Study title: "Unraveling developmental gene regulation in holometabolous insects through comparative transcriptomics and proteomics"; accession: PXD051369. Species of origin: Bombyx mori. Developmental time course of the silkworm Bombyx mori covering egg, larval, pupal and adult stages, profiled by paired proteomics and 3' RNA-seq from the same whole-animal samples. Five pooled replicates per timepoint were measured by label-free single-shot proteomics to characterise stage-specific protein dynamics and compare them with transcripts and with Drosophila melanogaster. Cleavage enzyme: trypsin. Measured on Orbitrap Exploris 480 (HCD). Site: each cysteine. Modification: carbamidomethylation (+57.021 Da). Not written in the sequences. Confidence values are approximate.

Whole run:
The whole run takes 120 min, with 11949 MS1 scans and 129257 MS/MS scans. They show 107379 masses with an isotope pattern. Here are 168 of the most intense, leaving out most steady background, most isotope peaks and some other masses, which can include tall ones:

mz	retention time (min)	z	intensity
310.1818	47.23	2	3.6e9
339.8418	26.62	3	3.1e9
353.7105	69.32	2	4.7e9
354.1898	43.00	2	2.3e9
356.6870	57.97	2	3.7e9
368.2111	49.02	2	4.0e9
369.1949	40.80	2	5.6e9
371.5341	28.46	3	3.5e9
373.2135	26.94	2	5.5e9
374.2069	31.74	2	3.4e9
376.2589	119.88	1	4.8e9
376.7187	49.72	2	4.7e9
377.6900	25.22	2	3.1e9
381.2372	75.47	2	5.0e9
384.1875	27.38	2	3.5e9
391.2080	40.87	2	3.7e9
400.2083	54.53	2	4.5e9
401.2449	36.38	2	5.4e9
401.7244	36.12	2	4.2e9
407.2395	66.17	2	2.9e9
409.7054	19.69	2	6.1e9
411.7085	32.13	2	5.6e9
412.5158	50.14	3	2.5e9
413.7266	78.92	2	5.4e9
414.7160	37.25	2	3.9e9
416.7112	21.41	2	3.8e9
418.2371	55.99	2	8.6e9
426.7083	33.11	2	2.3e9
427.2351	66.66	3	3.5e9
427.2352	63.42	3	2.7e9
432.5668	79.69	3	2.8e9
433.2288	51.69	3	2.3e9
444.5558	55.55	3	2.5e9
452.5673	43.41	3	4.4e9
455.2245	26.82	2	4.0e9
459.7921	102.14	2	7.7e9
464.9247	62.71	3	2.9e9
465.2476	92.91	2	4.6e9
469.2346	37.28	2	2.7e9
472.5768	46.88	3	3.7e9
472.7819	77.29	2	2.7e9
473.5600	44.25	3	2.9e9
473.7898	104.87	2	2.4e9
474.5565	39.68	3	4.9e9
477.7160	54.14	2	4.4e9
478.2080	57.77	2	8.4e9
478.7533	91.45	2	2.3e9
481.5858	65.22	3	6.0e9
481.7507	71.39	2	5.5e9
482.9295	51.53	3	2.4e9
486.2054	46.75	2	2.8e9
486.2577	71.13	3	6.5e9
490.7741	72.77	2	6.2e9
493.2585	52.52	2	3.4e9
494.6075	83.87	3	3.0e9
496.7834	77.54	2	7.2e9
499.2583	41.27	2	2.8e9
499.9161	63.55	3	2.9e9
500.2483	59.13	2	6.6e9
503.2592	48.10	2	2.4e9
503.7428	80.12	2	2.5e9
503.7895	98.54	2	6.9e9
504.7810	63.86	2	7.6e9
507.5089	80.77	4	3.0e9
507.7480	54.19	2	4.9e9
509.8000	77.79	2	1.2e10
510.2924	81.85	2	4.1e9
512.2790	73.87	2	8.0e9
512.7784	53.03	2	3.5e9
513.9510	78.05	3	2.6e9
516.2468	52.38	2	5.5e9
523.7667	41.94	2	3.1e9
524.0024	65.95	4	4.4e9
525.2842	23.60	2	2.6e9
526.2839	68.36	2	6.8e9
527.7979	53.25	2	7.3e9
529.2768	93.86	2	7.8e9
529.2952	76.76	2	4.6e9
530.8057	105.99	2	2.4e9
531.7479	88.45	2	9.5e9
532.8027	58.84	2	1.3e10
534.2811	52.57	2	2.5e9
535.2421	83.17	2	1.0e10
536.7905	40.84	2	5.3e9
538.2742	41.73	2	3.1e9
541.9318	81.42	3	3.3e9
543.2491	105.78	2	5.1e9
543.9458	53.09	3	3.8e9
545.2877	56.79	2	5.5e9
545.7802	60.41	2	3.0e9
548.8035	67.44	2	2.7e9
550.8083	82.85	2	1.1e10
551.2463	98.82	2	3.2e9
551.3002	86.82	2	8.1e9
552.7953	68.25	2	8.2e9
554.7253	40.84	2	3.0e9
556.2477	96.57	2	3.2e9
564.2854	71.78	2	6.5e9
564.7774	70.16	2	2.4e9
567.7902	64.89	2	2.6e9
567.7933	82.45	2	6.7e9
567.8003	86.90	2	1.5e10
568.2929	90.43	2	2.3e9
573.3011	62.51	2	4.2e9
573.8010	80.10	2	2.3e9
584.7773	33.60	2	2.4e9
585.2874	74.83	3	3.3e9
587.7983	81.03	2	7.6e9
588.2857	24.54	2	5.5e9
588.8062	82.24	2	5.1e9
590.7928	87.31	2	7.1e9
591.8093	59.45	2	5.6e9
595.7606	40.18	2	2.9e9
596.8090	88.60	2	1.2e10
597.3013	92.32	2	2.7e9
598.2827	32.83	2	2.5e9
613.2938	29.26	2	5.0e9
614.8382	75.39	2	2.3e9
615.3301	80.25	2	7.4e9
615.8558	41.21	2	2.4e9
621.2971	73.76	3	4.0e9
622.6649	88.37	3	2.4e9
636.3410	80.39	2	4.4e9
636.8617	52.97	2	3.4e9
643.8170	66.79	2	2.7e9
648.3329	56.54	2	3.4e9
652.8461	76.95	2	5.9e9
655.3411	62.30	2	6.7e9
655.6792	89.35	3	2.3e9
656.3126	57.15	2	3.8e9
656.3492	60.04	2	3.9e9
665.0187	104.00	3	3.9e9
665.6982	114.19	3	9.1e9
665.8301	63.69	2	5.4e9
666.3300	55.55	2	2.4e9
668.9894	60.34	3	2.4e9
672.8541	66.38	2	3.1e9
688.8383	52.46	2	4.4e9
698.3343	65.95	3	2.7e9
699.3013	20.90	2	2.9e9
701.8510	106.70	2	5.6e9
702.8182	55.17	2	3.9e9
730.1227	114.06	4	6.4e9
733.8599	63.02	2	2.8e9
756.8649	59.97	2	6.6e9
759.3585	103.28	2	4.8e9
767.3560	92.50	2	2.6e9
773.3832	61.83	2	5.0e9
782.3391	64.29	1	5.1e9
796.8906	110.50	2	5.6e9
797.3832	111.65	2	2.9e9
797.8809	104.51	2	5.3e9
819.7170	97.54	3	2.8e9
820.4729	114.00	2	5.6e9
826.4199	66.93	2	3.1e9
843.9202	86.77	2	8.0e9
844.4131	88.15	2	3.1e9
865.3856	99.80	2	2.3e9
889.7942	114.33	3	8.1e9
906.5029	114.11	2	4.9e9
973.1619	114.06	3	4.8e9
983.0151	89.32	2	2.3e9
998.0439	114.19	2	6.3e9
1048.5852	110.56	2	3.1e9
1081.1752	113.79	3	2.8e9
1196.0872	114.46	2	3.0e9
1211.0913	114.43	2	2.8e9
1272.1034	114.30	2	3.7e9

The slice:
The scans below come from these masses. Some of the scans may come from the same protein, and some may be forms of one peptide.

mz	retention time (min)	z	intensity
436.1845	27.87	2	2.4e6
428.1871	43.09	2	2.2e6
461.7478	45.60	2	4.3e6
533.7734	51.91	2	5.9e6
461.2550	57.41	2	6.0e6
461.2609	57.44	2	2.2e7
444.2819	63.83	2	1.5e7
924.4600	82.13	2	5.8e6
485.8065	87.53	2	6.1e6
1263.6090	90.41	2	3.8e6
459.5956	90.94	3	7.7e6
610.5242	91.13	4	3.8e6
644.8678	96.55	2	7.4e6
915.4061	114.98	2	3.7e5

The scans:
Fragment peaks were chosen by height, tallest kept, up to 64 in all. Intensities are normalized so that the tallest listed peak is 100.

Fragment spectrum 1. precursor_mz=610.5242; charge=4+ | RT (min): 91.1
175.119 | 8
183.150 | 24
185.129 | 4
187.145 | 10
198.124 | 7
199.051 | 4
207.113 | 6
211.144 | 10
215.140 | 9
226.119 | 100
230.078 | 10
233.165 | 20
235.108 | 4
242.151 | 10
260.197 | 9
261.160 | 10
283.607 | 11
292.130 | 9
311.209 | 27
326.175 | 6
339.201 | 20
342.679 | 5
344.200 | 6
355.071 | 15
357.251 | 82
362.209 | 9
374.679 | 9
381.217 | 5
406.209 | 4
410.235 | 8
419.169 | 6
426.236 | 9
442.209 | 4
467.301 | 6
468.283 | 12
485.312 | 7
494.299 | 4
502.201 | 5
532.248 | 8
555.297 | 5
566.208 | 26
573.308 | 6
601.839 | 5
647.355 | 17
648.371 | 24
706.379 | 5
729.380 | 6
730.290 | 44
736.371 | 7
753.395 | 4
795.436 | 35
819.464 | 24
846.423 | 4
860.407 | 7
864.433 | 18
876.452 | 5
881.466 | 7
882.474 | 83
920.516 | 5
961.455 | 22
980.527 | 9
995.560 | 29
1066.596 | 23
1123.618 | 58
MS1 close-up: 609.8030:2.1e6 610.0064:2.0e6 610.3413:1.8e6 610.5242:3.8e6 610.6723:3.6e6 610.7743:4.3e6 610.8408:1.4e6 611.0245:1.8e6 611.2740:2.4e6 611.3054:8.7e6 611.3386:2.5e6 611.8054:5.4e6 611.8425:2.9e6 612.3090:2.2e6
Possible identities: none found

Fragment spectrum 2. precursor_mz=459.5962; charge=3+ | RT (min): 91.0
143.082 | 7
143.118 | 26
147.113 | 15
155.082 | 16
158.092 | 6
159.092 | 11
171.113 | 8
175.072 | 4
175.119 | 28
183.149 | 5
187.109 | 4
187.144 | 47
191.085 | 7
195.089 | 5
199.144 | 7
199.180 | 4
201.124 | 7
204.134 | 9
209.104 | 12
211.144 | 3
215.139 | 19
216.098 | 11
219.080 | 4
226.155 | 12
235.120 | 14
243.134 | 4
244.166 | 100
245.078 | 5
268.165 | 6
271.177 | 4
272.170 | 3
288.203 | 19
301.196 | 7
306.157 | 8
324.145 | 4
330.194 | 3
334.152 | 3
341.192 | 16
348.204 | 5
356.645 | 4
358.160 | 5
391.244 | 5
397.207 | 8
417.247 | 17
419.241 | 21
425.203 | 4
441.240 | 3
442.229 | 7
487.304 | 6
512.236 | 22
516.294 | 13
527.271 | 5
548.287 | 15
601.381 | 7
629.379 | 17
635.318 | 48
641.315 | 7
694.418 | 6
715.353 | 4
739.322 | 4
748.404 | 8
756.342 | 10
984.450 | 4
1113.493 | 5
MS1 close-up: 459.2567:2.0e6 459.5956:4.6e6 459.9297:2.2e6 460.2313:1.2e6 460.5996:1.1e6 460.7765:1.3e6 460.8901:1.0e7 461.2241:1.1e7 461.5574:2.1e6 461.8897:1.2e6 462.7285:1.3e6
Possible identities: {"LPHAPLLSMELR": "very high, 99%"}
Interpreted peaks: 175.119 [y1], 288.203 [y2], 417.247 [y3], 548.287 [y4], 635.318 [y5], 748.404 [y6], 211.144 [b2], 348.204 [b3], 419.241 [b4], 516.294 [b5], 629.379 [b6], 158.092 [y1-NH3], 271.177 [y2-NH3], 330.194 [b3-H2O], 183.149 [a2], 391.244 [a4], 601.381 [a6], 306.157 [int. PHA]

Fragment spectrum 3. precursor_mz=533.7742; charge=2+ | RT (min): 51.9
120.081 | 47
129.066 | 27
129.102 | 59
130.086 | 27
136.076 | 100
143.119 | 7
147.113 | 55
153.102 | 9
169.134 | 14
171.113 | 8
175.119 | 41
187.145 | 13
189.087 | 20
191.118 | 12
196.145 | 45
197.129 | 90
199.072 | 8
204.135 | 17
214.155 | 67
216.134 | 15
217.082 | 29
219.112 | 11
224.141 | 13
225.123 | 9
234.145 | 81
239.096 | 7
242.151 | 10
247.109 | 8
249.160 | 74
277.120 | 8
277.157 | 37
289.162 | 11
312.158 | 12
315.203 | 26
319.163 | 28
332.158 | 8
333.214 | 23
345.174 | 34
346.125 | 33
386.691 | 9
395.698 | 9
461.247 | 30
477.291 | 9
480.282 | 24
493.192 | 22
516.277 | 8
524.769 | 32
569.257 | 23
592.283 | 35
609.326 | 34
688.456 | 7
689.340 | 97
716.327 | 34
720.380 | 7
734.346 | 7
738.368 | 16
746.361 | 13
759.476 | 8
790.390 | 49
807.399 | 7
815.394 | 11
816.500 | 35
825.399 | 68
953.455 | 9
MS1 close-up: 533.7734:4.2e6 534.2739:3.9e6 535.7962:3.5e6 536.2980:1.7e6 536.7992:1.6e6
Possible identities: {"QISEEFVSK": "very high, 99%"}
Interpreted peaks: 147.113 [y1], 234.145 [y2], 333.214 [y3], 480.282 [y4], 609.326 [y5], 738.368 [y6], 825.399 [y7], 242.151 [b2], 129.102 [y1-H2O], 130.086 [y1-NH3], 216.134 [y2-H2O], 315.203 [y3-H2O], 224.141 [b2-H2O], 225.123 [b2-NH3], 312.158 [b3-NH3], 569.257 [b5-H2O], 716.327 [b6-H2O], 815.394 [b7-H2O], 214.155 [a2], 524.769 [precursor-H2O++], 346.125 [int. SEE], 493.192 [int. SEEF], 120.081 [F immonium]

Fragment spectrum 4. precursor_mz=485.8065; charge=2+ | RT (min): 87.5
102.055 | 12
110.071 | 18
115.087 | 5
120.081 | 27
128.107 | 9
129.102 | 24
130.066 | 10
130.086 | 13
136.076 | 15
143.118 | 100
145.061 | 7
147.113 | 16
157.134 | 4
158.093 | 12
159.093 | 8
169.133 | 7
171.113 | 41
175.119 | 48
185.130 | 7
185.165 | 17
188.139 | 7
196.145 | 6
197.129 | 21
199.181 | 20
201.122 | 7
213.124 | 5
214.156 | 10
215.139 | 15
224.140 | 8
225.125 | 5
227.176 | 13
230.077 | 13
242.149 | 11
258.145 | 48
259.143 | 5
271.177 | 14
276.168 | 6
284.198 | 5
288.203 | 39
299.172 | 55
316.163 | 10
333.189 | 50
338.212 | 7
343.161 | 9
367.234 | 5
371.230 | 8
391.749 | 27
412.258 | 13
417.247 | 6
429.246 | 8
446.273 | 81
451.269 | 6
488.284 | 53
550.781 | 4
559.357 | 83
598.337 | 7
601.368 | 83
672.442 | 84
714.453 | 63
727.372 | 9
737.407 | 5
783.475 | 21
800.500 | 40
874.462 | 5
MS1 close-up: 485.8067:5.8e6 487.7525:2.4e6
Possible identities: {"GLQLILGTR": "very high, 99%"}
Interpreted peaks: 175.119 [y1], 276.168 [y2], 333.189 [y3], 446.273 [y4], 559.357 [y5], 672.442 [y6], 800.500 [y7], 171.113 [b2], 299.172 [b3], 412.258 [b4], 158.093 [y1-NH3], 259.143 [y2-NH3], 316.163 [y3-NH3], 429.246 [y4-NH3], 783.475 [y7-NH3], 391.749 [y7-H2O++], 143.118 [a2], 271.177 [a3], 199.181 [int. LI-CO], 214.156 [int. LQ-CO], 227.176 [int. LI], 242.149 [int. LQ], 284.198 [int. ILG]
Another precursor seems to contribute: SGLLIAEIR (2+), giving 145.061 [b2], 258.145 [b3], 288.203 [y2], 371.230 [b4], 417.247 [y3], 488.284 [y4], 601.368 [y5], 714.453 [y6]

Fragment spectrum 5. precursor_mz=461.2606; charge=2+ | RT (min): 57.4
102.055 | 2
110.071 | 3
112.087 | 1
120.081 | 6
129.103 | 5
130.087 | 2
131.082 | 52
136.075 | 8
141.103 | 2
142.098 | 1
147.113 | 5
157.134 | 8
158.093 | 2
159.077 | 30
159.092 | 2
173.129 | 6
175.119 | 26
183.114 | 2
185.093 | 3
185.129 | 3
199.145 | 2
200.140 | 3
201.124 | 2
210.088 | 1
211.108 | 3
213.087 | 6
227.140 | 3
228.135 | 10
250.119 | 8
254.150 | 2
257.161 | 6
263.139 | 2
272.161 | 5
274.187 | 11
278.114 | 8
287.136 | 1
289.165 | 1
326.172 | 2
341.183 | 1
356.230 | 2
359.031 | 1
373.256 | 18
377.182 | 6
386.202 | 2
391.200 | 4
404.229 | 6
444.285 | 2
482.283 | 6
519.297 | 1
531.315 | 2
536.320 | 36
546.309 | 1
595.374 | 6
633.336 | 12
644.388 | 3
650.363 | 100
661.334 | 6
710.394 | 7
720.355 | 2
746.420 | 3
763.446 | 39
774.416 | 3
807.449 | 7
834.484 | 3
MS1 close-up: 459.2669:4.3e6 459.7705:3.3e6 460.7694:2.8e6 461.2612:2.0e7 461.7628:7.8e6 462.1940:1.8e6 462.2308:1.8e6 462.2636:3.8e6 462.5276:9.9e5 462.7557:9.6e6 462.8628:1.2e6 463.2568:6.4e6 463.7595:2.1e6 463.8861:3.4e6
Possible identities: {"SAINYVVR": "very high, 99%"}
Interpreted peaks: 175.119 [y1], 274.187 [y2], 373.256 [y3], 536.320 [y4], 650.363 [y5], 763.446 [y6], 834.484 [y7], 159.077 [b2], 272.161 [b3], 386.202 [b4], 158.093 [y1-NH3], 257.161 [y2-NH3], 356.230 [y3-NH3], 519.297 [y4-NH3], 633.336 [y5-NH3], 746.420 [y6-NH3], 254.150 [b3-H2O], 131.082 [a2], 157.134 [int. AI-CO], 185.129 [int. AI], 199.145 [int. VV], 200.140 [int. IN-CO], 228.135 [int. IN], 250.119 [int. NY-CO], 263.139 [int. YV], 278.114 [int. NY], 377.182 [int. NYV], 391.200 [int. INY], 112.087 [R-NH3 immonium], 136.075 [Y immonium]
Another precursor seems to contribute: IPDIGHIR (2+), giving 326.172 [b3], 482.283 [y4], 710.394 [y6], 807.449 [y7]

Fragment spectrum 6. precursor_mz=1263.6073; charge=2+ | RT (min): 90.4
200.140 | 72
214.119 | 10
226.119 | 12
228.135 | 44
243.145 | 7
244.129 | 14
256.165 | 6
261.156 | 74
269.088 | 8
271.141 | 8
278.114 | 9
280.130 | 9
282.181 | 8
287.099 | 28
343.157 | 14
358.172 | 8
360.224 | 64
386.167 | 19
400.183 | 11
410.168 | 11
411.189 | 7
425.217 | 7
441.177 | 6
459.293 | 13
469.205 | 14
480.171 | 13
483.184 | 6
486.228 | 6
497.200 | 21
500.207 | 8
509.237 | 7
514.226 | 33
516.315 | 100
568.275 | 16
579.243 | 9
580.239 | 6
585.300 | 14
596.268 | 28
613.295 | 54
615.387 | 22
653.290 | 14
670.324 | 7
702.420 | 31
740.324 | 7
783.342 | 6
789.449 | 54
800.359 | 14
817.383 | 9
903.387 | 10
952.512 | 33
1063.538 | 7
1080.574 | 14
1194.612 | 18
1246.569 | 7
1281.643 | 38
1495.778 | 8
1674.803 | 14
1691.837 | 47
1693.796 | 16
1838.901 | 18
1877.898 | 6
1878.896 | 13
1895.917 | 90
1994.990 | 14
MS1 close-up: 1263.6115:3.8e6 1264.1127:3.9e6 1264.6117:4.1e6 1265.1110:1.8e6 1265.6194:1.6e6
Possible identities: {"NVGDQNKEIYLLDHTHPSSDNK as its M+2 isotope": "low, 50%", "NVGDQN[Deamidated]KEIYLLDHTHPSSDNK as its M+1 isotope": "very low, 30%", "another sequence or form": "very low, 20%"}
Interpreted peaks for the leading candidate: 261.156 [y2], 214.119 [b2], 271.141 [b3], 386.167 [b4], 514.226 [b5], 244.129 [y2-NH3], 358.172 [y3-H2O], 497.200 [b5-NH3], 243.145 [a3], 486.228 [a5]

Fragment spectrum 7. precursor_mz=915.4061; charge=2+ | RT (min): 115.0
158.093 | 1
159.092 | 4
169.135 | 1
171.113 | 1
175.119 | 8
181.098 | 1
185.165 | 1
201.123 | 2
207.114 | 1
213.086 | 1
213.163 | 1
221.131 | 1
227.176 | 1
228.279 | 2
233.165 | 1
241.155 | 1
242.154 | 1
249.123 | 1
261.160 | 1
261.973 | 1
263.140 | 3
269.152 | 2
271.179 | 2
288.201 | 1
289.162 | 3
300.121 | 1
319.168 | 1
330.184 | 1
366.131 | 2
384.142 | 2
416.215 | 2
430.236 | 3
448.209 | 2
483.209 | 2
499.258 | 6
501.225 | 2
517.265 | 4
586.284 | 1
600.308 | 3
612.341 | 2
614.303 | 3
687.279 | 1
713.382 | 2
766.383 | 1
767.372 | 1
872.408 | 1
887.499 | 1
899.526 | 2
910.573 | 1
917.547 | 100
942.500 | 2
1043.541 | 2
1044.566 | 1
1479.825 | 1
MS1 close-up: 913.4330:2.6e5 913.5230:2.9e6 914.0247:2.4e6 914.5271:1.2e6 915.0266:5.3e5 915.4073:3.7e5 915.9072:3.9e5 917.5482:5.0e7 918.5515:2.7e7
Possible identities: no peptide assigned

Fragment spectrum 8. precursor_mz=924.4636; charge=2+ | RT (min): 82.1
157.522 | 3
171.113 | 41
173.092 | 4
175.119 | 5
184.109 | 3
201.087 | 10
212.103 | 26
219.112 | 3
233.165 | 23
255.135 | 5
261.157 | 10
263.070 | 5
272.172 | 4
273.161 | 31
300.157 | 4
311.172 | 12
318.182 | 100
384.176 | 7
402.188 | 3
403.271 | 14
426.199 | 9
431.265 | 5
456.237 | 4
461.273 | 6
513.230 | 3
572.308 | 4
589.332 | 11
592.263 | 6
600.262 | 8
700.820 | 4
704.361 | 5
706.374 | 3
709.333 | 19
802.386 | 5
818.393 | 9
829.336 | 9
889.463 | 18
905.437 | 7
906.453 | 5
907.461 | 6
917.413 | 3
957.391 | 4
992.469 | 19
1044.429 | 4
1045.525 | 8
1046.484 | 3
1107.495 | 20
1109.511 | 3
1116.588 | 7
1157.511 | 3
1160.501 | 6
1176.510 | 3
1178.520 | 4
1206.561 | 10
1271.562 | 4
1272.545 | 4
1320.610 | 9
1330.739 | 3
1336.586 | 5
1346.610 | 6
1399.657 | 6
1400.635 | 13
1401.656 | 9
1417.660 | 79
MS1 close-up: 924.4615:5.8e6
Possible identities: {"VAFIPNVDSSNDQSLNK": "very high, 99%"}
Interpreted peaks: 261.157 [y2], 461.273 [y4], 589.332 [y5], 704.361 [y6], 905.437 [y8], 992.469 [y9], 1107.495 [y10], 1206.561 [y11], 1320.610 [y12], 1417.660 [y13], 709.333 [y13++], 171.113 [b2], 318.182 [b3], 431.265 [b4], 572.308 [y5-NH3], 1399.657 [y13-H2O], 1400.635 [y13-NH3], 700.820 [y13-NH3++], 403.271 [a4], 184.109 [int. PN-CO], 212.103 [int. PN], 219.112 [int. AF], 311.172 [int. PNV], 426.199 [int. PNVD], 513.230 [int. PNVDS], 600.262 [int. PNVDSS]

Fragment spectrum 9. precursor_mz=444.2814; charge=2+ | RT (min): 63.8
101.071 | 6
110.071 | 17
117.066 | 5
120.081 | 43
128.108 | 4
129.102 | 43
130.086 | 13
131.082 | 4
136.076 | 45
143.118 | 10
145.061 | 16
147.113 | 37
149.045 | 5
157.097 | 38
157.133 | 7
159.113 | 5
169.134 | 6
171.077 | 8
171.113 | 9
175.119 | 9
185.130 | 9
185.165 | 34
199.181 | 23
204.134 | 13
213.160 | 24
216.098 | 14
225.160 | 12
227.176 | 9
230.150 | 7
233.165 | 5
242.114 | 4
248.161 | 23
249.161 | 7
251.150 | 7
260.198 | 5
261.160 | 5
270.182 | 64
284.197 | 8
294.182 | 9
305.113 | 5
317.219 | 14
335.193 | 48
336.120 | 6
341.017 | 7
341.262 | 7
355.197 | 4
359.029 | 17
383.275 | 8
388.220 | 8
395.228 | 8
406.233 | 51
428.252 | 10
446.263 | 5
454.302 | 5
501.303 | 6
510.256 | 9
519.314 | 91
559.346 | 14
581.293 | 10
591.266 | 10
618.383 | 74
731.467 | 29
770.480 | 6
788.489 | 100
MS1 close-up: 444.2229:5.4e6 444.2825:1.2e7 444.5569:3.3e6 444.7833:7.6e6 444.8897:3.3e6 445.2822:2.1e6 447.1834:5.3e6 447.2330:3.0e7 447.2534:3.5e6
Possible identities: {"VGLVLASTK": "very high, 99%"}
Interpreted peaks: 147.113 [y1], 248.161 [y2], 335.193 [y3], 406.233 [y4], 519.314 [y5], 618.383 [y6], 731.467 [y7], 788.489 [y8], 157.097 [b2], 270.182 [b3], 130.086 [y1-NH3], 230.150 [y2-H2O], 388.220 [y4-H2O], 501.303 [y5-H2O], 770.480 [y8-H2O], 129.102 [a2], 143.118 [int. GL-CO], 157.133 [int. LA-CO], 171.113 [int. GL], 185.130 [int. LA], 185.165 [int. LV-CO], 213.160 [int. LV], 284.197 [int. VLA]

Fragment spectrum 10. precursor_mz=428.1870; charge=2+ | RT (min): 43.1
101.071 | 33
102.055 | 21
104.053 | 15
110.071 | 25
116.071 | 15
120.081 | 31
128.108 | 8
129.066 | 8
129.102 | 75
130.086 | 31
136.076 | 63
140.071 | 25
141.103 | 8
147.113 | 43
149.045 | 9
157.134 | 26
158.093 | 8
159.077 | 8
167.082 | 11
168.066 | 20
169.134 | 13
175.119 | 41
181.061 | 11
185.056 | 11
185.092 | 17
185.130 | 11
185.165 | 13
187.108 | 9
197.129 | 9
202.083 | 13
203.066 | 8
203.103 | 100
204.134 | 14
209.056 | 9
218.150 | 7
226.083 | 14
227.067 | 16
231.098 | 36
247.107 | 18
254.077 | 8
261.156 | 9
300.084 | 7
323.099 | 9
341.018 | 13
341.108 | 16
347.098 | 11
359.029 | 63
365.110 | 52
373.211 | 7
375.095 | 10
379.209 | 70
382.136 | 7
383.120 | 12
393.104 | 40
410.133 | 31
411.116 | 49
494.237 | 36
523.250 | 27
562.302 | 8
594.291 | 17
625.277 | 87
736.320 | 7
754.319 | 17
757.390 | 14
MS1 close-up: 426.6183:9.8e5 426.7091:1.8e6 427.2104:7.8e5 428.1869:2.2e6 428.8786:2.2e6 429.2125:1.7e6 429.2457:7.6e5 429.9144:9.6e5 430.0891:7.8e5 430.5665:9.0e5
Possible identities: {"TEMDGFR": "very high, 99%"}
Interpreted peaks: 175.119 [y1], 379.209 [y3], 494.237 [y4], 625.277 [y5], 754.319 [y6], 231.098 [b2], 158.093 [y1-NH3], 203.103 [a2], 102.055 [E immonium], 104.053 [M immonium], 120.081 [F immonium]

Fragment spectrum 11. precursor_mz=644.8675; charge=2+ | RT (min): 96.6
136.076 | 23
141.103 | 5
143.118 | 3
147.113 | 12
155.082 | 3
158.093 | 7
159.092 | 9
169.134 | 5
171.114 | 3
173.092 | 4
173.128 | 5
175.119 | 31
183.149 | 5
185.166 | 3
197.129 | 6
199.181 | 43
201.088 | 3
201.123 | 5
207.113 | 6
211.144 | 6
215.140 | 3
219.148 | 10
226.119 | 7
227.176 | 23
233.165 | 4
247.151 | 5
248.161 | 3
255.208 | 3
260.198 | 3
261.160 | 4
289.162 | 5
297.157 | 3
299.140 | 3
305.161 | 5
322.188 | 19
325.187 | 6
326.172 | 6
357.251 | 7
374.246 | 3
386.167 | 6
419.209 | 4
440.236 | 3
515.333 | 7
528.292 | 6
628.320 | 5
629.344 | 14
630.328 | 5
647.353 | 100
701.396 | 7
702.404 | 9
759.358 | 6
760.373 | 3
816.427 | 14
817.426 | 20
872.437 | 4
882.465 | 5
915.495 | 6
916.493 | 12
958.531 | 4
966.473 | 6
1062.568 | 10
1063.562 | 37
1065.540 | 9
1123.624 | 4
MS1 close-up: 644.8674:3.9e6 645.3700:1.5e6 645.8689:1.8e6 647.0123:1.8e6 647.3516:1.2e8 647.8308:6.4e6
Possible identities: {"IIFVDADQIVR": "very high, 99%"}
Interpreted peaks: 175.119 [y1], 515.333 [y4], 701.396 [y6], 816.427 [y7], 915.495 [y8], 1062.568 [y9], 227.176 [b2], 374.246 [b3], 158.093 [y1-NH3], 199.181 [a2]

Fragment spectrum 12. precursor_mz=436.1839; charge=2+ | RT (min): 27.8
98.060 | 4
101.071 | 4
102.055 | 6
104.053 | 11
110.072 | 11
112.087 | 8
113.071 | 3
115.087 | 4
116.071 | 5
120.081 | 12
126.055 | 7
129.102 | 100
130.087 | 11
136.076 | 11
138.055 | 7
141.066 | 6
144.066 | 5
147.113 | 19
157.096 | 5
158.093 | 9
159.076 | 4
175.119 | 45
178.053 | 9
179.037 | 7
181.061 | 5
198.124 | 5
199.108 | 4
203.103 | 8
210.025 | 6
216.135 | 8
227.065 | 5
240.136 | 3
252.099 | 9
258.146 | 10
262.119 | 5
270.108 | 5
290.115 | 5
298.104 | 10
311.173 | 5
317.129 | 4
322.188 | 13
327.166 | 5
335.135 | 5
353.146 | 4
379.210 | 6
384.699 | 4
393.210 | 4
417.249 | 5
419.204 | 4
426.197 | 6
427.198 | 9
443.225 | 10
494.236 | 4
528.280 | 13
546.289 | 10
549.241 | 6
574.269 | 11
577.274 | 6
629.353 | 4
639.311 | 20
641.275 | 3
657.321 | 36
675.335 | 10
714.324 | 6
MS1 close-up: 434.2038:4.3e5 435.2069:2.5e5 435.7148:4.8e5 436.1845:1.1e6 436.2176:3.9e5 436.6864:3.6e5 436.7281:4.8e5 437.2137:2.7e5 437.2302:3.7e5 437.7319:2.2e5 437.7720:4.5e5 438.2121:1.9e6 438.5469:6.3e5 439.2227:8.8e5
Compared with scan 10, the neutral mass is about 15.99 Da heavier. Shared peaks include scan 10's y1, y3 and y4. Moved by the same mass: that scan's y5 to 641.275.
Possible identities: {"TEM[Oxidation]DGFR": "very high, 99%"}
Interpreted peaks: 175.119 [y1], 322.188 [y2], 379.210 [y3], 494.236 [y4], 641.275 [y5], 158.093 [y1-NH3], 577.274 [y5-CH4SO], 203.103 [a2], 102.055 [E immonium], 104.053 [M immonium], 112.087 [R-NH3 immonium], 120.081 [F immonium]

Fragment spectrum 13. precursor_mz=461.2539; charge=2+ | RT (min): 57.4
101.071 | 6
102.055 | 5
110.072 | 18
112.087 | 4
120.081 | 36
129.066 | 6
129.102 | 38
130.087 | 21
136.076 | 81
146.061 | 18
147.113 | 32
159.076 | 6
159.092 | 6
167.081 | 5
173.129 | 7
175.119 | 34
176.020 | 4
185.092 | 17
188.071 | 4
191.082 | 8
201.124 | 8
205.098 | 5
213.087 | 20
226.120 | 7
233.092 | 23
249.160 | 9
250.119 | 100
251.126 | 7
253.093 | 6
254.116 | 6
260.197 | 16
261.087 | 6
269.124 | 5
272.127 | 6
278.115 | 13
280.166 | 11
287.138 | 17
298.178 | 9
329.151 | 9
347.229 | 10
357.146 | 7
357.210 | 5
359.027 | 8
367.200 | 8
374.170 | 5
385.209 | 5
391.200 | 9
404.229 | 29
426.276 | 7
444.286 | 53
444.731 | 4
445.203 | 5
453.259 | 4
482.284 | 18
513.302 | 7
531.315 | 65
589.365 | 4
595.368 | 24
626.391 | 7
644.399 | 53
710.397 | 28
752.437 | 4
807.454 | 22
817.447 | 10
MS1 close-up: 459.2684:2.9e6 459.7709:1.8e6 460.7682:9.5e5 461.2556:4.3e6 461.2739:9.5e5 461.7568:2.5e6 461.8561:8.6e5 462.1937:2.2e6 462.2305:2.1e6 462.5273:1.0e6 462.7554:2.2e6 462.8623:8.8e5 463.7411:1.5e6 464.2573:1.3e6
Possible identities: {"NYLSPSLK": "very high, 99%"}
Interpreted peaks: 147.113 [y1], 260.197 [y2], 347.229 [y3], 444.286 [y4], 531.315 [y5], 644.399 [y6], 807.454 [y7], 278.115 [b2], 391.200 [b3], 129.102 [y1-H2O], 130.087 [y1-NH3], 426.276 [y4-H2O], 513.302 [y5-H2O], 626.391 [y6-H2O], 261.087 [b2-NH3], 374.170 [b3-NH3], 250.119 [a2], 167.081 [int. SP-H2O], 173.129 [int. LS-CO], 185.092 [int. SP], 201.124 [int. LS], 254.116 [int. SPS-H2O], 272.127 [int. SPS], 280.166 [int. LSP-H2O], 298.178 [int. LSP], 385.209 [int. LSPS], 136.076 [Y immonium]

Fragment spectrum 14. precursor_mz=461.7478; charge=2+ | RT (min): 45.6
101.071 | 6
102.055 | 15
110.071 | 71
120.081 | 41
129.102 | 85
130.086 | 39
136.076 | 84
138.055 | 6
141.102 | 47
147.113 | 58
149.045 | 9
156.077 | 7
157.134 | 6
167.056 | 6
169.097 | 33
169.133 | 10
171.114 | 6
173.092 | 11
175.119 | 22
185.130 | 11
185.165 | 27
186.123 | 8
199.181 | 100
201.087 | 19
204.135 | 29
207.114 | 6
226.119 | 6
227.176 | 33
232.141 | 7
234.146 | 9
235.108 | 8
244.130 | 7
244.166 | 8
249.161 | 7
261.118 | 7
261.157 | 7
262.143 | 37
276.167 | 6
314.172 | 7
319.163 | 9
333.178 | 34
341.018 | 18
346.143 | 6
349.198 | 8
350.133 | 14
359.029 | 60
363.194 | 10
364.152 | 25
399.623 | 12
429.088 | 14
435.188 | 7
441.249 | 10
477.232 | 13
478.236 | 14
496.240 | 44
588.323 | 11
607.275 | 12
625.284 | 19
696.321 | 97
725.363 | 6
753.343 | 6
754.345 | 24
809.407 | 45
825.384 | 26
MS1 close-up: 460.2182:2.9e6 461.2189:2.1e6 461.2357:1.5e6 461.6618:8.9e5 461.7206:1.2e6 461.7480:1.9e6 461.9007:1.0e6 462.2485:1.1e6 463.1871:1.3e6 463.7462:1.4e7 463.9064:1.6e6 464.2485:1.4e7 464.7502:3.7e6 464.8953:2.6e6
Possible identities: {"ILAEYADK": "very high, 99%"}
Interpreted peaks: 147.113 [y1], 262.143 [y2], 333.178 [y3], 496.240 [y4], 625.284 [y5], 696.321 [y6], 809.407 [y7], 227.176 [b2], 129.102 [y1-H2O], 130.086 [y1-NH3], 244.130 [y2-H2O], 478.236 [y4-H2O], 607.275 [y5-H2O], 199.181 [a2], 157.134 [int. LA-CO], 173.092 [int. AE-CO], 185.130 [int. LA], 201.087 [int. AE], 207.114 [int. YA-CO], 235.108 [int. YA], 314.172 [int. LAE], 346.143 [int. AEY-H2O], 350.133 [int. YAD], 364.152 [int. AEY], 435.188 [int. AEYA], 477.232 [int. LAEY], 102.055 [E immonium], 136.076 [Y immonium]

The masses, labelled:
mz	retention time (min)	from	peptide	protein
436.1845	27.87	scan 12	TEM[Oxidation]DGFR	UDP-glucose:glycoprotein glucosyltransferase (A0A8R2R505)
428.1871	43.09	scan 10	TEMDGFR	UDP-glucose:glycoprotein glucosyltransferase (A0A8R2R505)
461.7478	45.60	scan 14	ILAEYADK	UDP-glucose:glycoprotein glucosyltransferase (A0A8R2R505)
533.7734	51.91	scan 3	QISEEFVSK	UDP-glucose:glycoprotein glucosyltransferase (A0A8R2R505)
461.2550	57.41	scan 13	NYLSPSLK	UDP-glucose:glycoprotein glucosyltransferase (A0A8R2R505)
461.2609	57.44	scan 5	SAINYVVR	UDP-glucose:glycoprotein glucosyltransferase (A0A8R2R505)
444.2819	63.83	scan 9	VGLVLASTK	UDP-glucose:glycoprotein glucosyltransferase (A0A8R2R505)
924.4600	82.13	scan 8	VAFIPNVDSSNDQSLNK	UDP-glucose:glycoprotein glucosyltransferase (A0A8R2R505)
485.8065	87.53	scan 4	GLQLILGTR	UDP-glucose:glycoprotein glucosyltransferase (A0A8R2R505)
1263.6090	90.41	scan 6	NVGDQNKEIYLLDHTHPSSDNK as its M+2 isotope (only a guess)	UDP-glucose:glycoprotein glucosyltransferase (A0A8R2R505), if the peptide is right
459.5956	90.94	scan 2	LPHAPLLSMELR	UDP-glucose:glycoprotein glucosyltransferase (A0A8R2R505)
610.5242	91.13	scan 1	unassigned	-
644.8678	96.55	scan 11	IIFVDADQIVR	UDP-glucose:glycoprotein glucosyltransferase (A0A8R2R505)
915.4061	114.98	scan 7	unassigned	-

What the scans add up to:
- Scans 2, 3, 4, 5, 8, 9, 10, 11, 12, 13 and 14: 10 peptides of UDP-glucose:glycoprotein glucosyltransferase (A0A8R2R505). These scans cover residues 210-225, 536-544, 620-628, 799-815, 1070-1081, 1135-1143, 1296-1303, 1357-1367 and 1393-1399 of its 1567 residues. Scan 6 may belong here too.